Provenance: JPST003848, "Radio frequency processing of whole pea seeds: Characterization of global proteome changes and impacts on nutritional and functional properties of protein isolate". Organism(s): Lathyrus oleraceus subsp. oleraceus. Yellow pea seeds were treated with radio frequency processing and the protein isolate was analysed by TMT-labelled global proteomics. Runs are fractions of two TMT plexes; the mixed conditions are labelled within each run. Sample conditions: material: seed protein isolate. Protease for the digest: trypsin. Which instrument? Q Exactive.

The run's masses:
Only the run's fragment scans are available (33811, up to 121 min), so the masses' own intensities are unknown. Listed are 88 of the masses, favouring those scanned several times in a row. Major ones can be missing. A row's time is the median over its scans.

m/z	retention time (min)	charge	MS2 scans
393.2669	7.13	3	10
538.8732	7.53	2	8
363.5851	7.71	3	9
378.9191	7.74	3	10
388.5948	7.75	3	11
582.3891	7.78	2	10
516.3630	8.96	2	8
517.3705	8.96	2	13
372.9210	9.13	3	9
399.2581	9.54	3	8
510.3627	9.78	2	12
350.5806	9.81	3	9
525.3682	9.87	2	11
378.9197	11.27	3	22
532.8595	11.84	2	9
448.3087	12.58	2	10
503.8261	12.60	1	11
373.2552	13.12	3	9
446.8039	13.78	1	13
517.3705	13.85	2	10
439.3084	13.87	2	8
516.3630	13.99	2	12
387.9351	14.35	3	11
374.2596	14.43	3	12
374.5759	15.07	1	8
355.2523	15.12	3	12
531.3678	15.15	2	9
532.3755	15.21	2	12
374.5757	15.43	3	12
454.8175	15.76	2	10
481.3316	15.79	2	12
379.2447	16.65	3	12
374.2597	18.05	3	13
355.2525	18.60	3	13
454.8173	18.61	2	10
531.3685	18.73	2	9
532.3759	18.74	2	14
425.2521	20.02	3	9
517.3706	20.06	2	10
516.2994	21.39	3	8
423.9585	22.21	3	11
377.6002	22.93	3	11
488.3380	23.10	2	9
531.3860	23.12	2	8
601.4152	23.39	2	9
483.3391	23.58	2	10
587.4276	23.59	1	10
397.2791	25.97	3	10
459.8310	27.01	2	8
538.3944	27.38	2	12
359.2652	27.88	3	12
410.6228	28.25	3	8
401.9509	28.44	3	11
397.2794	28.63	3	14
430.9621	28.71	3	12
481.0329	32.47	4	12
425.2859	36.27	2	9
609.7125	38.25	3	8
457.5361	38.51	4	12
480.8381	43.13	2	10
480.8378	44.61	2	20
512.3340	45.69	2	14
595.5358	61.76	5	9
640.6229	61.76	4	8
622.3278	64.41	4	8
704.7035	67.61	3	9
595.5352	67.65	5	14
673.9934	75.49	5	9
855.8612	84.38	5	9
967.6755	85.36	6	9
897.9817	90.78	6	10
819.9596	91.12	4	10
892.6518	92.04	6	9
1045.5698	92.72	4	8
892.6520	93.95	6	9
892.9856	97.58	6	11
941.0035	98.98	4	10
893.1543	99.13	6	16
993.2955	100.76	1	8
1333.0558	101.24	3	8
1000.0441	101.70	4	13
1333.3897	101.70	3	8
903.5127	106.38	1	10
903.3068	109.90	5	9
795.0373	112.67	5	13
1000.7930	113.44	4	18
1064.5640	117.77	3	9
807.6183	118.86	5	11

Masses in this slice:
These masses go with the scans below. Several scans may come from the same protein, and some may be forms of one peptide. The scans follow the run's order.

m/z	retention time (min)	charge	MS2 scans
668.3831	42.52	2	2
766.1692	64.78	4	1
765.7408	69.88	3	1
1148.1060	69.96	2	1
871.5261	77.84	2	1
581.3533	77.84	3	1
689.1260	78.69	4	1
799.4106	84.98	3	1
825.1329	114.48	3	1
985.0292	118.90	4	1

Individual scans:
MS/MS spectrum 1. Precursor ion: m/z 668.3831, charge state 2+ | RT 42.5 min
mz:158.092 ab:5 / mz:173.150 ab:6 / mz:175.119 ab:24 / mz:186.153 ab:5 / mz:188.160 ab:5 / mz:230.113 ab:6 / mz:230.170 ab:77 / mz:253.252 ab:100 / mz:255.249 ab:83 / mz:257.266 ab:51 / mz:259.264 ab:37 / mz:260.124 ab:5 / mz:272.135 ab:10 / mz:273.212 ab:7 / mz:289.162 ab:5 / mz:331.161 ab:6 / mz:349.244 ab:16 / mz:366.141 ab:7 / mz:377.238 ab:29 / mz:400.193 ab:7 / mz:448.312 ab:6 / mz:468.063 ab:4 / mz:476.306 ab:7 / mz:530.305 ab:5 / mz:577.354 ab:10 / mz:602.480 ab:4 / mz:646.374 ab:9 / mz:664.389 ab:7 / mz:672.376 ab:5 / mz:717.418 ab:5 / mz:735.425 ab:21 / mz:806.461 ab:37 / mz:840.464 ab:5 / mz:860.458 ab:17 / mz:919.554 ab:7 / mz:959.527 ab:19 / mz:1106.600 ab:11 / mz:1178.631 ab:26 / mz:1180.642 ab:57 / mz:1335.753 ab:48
Sequence: [TMT6plex]-FVTSAAIQNR
Reliability: confident
Protein: Ubiquitin thioesterase (KIW84_015555, A0A9D5BR48)
Annotated peaks:
158.092	y1-NH3+
175.119	y1+
230.113	internal-SAA
230.170	tag ion
260.124	internal-TSA
272.135	y2-NH3+
289.162	y2+
331.161	internal-TSAA
349.244	a1+
377.238	b1+
400.193	y3-NH3+
448.312	a2+
476.306	b2+
530.305	y4+
577.354	b3+
646.374	b4-H2O+
664.389	b4+
672.376	y6+
717.418	b5-H2O+
735.425	b5+
806.461	b6+
860.458	y8+
959.527	y9+
1335.753	p+

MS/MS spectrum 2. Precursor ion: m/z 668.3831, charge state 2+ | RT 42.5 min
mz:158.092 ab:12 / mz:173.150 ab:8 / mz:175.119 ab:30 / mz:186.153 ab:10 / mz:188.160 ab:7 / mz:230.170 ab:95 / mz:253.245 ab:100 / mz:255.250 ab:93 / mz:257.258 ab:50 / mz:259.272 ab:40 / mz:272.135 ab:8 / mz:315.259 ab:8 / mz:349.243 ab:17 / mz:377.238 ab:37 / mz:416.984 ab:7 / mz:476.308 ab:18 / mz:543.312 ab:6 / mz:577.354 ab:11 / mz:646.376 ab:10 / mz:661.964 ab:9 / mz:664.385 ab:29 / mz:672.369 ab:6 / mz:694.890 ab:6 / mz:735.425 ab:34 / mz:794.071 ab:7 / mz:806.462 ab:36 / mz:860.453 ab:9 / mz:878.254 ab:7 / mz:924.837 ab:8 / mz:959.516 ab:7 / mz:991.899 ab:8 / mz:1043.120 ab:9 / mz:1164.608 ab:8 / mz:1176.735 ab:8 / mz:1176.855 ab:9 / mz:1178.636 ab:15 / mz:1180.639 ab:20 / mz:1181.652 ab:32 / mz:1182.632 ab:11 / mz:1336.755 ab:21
The same precursor as scan 1 and at about the same time. Recurring here: scan 1's b3+, b4+, b5+, b6+, y1+, y6+, y8+ and y9+.
Sequence: [TMT6plex]-FVTSAAIQNR
Reliability: confident
Protein: Ubiquitin thioesterase (KIW84_015555, A0A9D5BR48)
Annotated peaks:
158.092	y1-NH3+
175.119	y1+
230.170	tag ion
272.135	y2-NH3+
349.243	a1+
377.238	b1+
476.308	b2+
577.354	b3+
646.376	b4-H2O+
664.385	b4+
672.369	y6+
735.425	b5+
806.462	b6+
860.453	y8+
959.516	y9+

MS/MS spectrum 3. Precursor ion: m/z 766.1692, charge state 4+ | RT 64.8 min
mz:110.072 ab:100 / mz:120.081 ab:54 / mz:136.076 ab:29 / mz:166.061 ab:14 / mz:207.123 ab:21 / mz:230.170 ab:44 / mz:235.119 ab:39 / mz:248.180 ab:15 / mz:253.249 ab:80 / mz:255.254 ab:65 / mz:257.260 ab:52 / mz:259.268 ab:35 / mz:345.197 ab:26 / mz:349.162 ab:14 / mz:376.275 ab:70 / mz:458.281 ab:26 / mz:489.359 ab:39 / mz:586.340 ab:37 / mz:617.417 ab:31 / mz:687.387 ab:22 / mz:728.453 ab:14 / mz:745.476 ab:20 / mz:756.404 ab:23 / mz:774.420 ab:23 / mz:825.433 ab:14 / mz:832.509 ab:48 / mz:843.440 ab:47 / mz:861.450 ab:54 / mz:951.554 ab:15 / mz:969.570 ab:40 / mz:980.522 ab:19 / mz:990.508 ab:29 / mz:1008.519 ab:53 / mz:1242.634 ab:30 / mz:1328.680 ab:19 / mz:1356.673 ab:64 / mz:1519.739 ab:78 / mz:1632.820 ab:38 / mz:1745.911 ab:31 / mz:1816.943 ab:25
Sequence: [TMT6plex]-DIQTSSFPHNYLLALYHSQQIK[TMT6plex]
Reliability: confident
Protein: Isoflavone reductase (IFR, P52576)
Annotated peaks:
110.072	imm. H
120.081	imm. F
136.076	imm. Y
207.123	internal-PH-CO
230.170	tag ion
235.119	internal-PH
345.197	b1+
349.162	internal-PHN
376.275	y1+
458.281	b2+
489.359	y2+
586.340	b3+
617.417	y3+
687.387	b4+
728.453	y4-NH3+
745.476	y4+
756.404	b5-H2O+
774.420	b5+
832.509	y5+
843.440	b6-H2O+
861.450	b6+
951.554	y6-H2O+
969.570	y6+
980.522	a7+
990.508	b7-H2O+
1008.519	b7+
1242.634	b9+
1328.680	a10+
1356.673	b10+
1519.739	b11+
1632.820	b12+
1745.911	b13+
1816.943	b14+

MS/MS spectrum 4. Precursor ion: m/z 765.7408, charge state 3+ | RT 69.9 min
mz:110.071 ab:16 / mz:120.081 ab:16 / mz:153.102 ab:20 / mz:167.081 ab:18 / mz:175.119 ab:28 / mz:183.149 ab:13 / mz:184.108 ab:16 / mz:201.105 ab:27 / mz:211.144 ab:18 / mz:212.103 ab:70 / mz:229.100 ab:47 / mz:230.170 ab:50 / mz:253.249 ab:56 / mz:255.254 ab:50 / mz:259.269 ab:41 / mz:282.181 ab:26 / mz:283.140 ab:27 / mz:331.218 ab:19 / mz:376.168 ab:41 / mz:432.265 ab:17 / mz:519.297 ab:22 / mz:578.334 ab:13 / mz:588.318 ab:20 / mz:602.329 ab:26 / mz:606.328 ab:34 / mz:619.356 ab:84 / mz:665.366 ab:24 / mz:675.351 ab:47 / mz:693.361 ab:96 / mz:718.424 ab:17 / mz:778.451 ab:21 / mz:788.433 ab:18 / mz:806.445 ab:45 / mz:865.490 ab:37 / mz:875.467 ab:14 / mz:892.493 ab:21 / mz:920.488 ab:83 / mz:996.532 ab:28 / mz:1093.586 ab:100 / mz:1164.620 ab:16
Sequence: [TMT6plex]-TTSSSLNPNAPMFVPLAYR
Reliability: confident
Protein: Uncharacterized protein (KIW84_021014, A0A9D4Y792)
Annotated peaks:
120.081	imm. F
175.119	y1+
183.149	internal-PL-CO
184.108	internal-NP-CO
201.105	internal-PM-CO
211.144	internal-PL
212.103	internal-NP
229.100	internal-PM
230.170	tag ion
282.181	internal-PLA
283.140	internal-PNA
331.218	b1+
376.168	internal-PMF
432.265	b2+
519.297	b3+
578.334	a4+
588.318	b4-H2O+
602.329	y5-NH3+
606.328	b4+
619.356	y5+
665.366	a5+
675.351	b5-H2O+
693.361	b5+
718.424	y6+
778.451	a6+
788.433	b6-H2O+
806.445	b6+
865.490	y7+
892.493	a7+
920.488	b7+
996.532	y8+
1093.586	y9+
1164.620	y10+

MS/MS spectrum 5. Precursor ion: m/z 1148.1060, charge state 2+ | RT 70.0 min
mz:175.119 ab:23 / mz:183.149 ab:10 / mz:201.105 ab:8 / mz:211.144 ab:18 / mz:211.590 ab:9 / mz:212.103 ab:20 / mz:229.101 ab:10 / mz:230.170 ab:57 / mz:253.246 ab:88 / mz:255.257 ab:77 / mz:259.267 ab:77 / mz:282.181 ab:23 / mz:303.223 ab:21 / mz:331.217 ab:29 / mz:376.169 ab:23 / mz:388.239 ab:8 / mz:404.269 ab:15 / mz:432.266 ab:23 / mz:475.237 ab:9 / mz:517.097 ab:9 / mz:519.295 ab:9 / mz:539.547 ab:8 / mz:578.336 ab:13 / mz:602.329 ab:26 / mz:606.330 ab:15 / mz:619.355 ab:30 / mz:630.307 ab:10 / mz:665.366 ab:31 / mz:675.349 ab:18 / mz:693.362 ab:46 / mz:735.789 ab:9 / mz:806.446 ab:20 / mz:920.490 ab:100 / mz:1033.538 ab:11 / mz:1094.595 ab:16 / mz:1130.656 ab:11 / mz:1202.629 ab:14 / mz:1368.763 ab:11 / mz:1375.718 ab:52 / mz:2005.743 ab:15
Same neutral mass as scan 4, at another charge and at about the same time. The peaks in common include scan 4's b2+, b3+, b4+, b5+, b6+, b7+, y1+ and y5+.
Sequence: [TMT6plex]-TTSSSLNPNAPMFVPLAYR
Reliability: confident
Protein: Uncharacterized protein (KIW84_021014, A0A9D4Y792)
Annotated peaks:
175.119	y1+
183.149	internal-PL-CO
201.105	internal-PM-CO
211.144	internal-PL
212.103	internal-NP
229.101	internal-PM
230.170	tag ion
282.181	internal-PLA
303.223	a1+
331.217	b1+
376.169	internal-PMF
404.269	a2+
432.266	b2+
475.237	internal-PMFV
519.295	b3+
578.336	a4+
602.329	y5-NH3+
606.330	b4+
619.355	y5+
665.366	a5+
675.349	b5-H2O+
693.362	b5+
806.446	b6+
920.490	b7+
1202.629	b10+
1375.718	y12+

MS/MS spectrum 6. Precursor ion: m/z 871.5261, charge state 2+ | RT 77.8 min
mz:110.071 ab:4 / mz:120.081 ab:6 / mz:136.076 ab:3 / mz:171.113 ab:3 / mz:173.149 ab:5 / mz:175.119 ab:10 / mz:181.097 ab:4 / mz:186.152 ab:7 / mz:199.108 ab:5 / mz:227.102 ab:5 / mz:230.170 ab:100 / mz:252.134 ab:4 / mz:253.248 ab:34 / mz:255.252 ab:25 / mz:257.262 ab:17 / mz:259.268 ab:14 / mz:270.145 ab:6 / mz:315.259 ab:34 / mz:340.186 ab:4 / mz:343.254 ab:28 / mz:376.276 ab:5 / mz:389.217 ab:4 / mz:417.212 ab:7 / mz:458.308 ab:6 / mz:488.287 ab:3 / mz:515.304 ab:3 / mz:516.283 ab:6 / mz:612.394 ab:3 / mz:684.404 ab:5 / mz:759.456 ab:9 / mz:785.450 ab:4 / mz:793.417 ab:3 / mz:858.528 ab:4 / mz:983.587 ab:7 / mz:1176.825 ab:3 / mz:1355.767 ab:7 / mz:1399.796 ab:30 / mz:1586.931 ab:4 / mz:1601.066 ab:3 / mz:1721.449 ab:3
Sequence: [TMT6plex]-IPTAFVVTPELVAR
Reliability: confident
Protein: Eukaryotic translation initiation factor 3 subunit C (KIW84_041346, A0A9D5AR12)
Annotated peaks:
120.081	imm. F
175.119	y1+
230.170	tag ion
252.134	internal-PTA-H2O
270.145	internal-PTA
315.259	a1+
340.186	internal-PEL
343.254	b1+
417.212	internal-PTAF
458.308	y4+
516.283	internal-PTAFV
612.394	b4+
684.404	y6+
759.456	b5+
785.450	y7+
858.528	b6+
983.587	y9+
1399.796	y13+

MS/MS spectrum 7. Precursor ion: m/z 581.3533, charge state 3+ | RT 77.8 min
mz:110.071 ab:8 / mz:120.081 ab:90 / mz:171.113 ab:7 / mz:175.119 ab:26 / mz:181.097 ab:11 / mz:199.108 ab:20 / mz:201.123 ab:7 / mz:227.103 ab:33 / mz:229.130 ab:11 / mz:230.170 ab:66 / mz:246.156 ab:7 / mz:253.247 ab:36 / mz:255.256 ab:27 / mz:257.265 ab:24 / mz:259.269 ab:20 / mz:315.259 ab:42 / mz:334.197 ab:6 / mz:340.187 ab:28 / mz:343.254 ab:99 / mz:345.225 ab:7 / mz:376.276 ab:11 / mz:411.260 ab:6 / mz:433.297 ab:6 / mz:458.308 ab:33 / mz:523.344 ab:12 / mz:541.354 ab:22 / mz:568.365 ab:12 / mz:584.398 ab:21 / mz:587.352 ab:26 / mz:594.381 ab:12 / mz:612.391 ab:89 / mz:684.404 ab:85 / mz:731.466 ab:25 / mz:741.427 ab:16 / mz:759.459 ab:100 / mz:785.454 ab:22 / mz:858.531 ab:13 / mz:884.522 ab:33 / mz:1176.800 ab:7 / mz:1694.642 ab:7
Same neutral mass as scan 6, in a different charge state and at about the same time. Recurring here: scan 6's b1+, b4+, b5+, b6+, y1+, y4+, y6+ and y7+.
Sequence: [TMT6plex]-IPTAFVVTPELVAR
Reliability: confident
Protein: Eukaryotic translation initiation factor 3 subunit C (KIW84_041346, A0A9D5AR12)
Annotated peaks:
120.081	imm. F
171.113	internal-VA
175.119	y1+
181.097	internal-PT-H2O
199.108	internal-PT
201.123	internal-VT
227.103	internal-PE
229.130	y2-NH3+
230.170	tag ion
246.156	y2+
315.259	a1+
340.187	internal-PEL
343.254	b1+
345.225	y3+
458.308	y4+
523.344	b3-H2O+
541.354	b3+
584.398	a4+
587.352	y5+
594.381	b4-H2O+
612.391	b4+
684.404	y6+
731.466	a5+
759.459	b5+
785.454	y7+
858.531	b6+
884.522	y8+

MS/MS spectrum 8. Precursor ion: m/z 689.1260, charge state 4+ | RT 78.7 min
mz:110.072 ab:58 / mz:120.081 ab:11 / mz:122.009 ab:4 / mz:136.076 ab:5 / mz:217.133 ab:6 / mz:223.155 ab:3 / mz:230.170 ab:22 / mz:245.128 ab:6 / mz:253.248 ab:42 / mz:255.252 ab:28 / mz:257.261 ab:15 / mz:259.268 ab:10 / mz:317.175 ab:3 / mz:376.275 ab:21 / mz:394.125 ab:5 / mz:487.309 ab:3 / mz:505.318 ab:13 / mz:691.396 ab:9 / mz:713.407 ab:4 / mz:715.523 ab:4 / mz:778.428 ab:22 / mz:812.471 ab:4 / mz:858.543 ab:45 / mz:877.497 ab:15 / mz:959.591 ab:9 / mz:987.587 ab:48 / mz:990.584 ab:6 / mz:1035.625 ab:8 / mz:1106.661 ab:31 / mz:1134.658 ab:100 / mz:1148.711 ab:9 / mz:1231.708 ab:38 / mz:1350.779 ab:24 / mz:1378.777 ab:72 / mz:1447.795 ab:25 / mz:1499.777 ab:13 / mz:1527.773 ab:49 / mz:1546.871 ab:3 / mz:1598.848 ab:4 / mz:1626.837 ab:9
Sequence: [+229.1629]-K[+229.1629]GVDEFPFC[+45.9877]VHLVSWEK[+229.1629]
Reliability: fairly confident
Protein: 60S ribosomal protein L10 (KIW84_021974, A0A9D5B626)
Annotated peaks:
110.072	imm. H
120.081	imm. F
217.133	internal-FP-CO
230.170	tag ion
245.128	internal-FP
376.275	y1+
394.125	internal-PFC[+45.9877]
487.309	y2-H2O+
505.318	y2+
691.396	y3+
715.523	a3+
778.428	y4+
858.543	b4+
877.497	y5+
959.591	a5+
987.587	b5+
990.584	y6+
1106.661	a6+
1134.658	b6+
1231.708	b7+
1350.779	a8+
1378.777	b8+
1499.777	a9+
1527.773	b9+
1598.848	a10+
1626.837	b10+

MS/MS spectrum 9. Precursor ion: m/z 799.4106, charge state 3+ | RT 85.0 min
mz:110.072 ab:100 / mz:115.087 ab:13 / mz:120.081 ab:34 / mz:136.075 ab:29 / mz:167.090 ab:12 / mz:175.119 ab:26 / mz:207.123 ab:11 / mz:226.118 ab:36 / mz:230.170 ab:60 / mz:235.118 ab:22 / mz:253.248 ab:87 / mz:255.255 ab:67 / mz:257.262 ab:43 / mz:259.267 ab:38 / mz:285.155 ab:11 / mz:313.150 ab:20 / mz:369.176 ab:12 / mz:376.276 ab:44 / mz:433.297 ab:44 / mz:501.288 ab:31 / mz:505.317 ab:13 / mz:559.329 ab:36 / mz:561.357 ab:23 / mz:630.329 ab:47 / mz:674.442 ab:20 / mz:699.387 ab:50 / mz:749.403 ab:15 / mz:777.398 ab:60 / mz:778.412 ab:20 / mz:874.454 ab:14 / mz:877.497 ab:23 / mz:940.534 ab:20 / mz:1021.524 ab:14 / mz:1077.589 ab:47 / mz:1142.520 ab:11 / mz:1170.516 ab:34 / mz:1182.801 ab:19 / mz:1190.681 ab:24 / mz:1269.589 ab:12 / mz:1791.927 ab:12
Relative to scan 8, the neutral mass is about 357.26 Da lighter. Shared peaks include that scan's y1+, y2+ and y5+. Shifted by that mass: that scan's b4+ to 501.288 (b3+ here), b5+ to 630.329 (b4+ here), b6+ to 777.398 (b5+ here), b7+ to 874.454 (b6+ here), b8+ to 1021.524 (b7+ here).
Sequence: [+229.1629]-GVDEFPFC[+45.9877]VHLVSWEK[+229.1629]
Reliability: fairly confident
Protein: 60S ribosomal protein L10 (KIW84_021974, A0A9D5B626)
Annotated peaks:
110.072	imm. H
120.081	imm. F
230.170	tag ion
376.276	y1+
501.288	b3+
505.317	y2+
630.329	b4+
749.403	a5+
777.398	b5+
874.454	b6+
877.497	y5+
1021.524	b7+
1142.520	a8+
1170.516	b8+
1269.589	b9+

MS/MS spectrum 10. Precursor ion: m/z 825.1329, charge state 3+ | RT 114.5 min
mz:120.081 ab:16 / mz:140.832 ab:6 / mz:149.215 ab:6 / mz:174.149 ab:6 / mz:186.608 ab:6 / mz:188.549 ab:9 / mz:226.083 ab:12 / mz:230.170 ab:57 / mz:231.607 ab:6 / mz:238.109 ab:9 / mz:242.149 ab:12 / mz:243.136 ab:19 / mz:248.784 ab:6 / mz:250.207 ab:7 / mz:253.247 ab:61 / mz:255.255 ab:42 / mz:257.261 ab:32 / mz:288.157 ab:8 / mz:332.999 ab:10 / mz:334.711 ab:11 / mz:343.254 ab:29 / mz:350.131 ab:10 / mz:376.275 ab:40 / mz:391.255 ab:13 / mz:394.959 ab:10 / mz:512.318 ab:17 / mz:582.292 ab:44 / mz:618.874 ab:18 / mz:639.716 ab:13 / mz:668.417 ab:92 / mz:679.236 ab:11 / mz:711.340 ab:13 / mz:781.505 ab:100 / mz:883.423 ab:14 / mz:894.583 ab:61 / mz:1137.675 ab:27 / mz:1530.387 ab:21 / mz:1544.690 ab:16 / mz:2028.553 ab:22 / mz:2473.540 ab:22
Sequence: [+229.1629]-LPIDILENVIQLATEGC[+45.9877]K[+229.1629]
Reliability: fairly confident
Protein: Exosome complex component rrp41 (KIW84_030191, A0A9D4XSC6)
Annotated peaks:
230.170	tag ion
242.149	internal-IQ
343.254	b1+
376.275	y1+
582.292	y3+
668.417	b4+
711.340	y4+
781.505	b5+
883.423	y6+
894.583	b6+
1137.675	b8+

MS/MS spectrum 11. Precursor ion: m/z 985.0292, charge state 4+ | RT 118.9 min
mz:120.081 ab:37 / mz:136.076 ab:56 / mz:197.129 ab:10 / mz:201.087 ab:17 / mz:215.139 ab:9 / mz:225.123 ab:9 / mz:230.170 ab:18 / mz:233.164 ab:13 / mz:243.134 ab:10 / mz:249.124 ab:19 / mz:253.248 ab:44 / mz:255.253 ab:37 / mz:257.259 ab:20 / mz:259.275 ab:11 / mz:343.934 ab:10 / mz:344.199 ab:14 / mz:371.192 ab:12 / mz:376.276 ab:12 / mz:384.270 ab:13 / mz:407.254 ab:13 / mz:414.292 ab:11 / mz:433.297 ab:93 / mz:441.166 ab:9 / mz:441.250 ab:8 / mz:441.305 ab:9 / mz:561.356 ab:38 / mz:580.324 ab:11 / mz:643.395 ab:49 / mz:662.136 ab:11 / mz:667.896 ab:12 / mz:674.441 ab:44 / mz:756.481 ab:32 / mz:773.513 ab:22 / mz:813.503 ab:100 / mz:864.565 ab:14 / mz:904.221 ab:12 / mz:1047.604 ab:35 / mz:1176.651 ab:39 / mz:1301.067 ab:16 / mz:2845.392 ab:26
Sequence: [TMT6plex]-ALQTLGYAELTFEDFFTLFLEQLEDVIQGK[TMT6plex]
Reliability: fairly confident
Protein: Ubiquitin thioesterase (KIW84_015555, A0A9D5BR48)
Annotated peaks:
120.081	imm. F
136.076	imm. Y
197.129	internal-TL-H2O
201.087	internal-AE
215.139	internal-TL
225.123	internal-EL-H2O
230.170	tag ion
243.134	internal-EL
249.124	internal-TF
371.192	internal-LEQ
376.276	y1+
414.292	b2+
433.297	y2+
561.356	y3+
643.395	b4+
674.441	y4+
756.481	b5+
773.513	y5+
813.503	b6+
1047.604	b8+
1176.651	b9+

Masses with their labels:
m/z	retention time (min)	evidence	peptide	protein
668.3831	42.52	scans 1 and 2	[TMT6plex]-FVTSAAIQNR	Ubiquitin thioesterase (A0A9D5BR48)
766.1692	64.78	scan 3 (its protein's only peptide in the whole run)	[TMT6plex]-DIQTSSFPHNYLLALYHSQQIK[TMT6plex]	IFR (rests on one peptide)
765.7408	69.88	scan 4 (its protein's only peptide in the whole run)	[TMT6plex]-TTSSSLNPNAPMFVPLAYR	Uncharacterized protein (A0A9D4Y792) (rests on one peptide)
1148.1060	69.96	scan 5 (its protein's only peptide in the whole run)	[TMT6plex]-TTSSSLNPNAPMFVPLAYR	Uncharacterized protein (A0A9D4Y792) (rests on one peptide)
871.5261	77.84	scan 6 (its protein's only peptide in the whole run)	[TMT6plex]-IPTAFVVTPELVAR	Eukaryotic translation initiation factor 3 subunit C (A0A9D5AR12) (rests on one peptide)
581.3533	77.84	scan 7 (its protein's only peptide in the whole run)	[TMT6plex]-IPTAFVVTPELVAR	Eukaryotic translation initiation factor 3 subunit C (A0A9D5AR12) (rests on one peptide)
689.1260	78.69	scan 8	[+229.1629]-K[+229.1629]GVDEFPFC[+45.9877]VHLVSWEK[+229.1629]	60S ribosomal protein L10 (A0A9D5B626)
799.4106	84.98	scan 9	[+229.1629]-GVDEFPFC[+45.9877]VHLVSWEK[+229.1629]	60S ribosomal protein L10 (A0A9D5B626)
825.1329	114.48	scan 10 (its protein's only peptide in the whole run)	[+229.1629]-LPIDILENVIQLATEGC[+45.9877]K[+229.1629]	Exosome complex component rrp41 (A0A9D4XSC6) (rests on one peptide)
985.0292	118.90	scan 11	[TMT6plex]-ALQTLGYAELTFEDFFTLFLEQLEDVIQGK[TMT6plex]	Ubiquitin thioesterase (A0A9D5BR48)

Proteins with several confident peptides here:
- Scans 1, 2 and 11: 2 peptides of Ubiquitin thioesterase (KIW84_015555, A0A9D5BR48). These scans cover residues 127-156 and 184-193 of its 298 residues.
- Scans 8 and 9: 2 peptides of 60S ribosomal protein L10 (KIW84_021974, A0A9D5B626). These scans cover residues 130-146 of its 311 residues.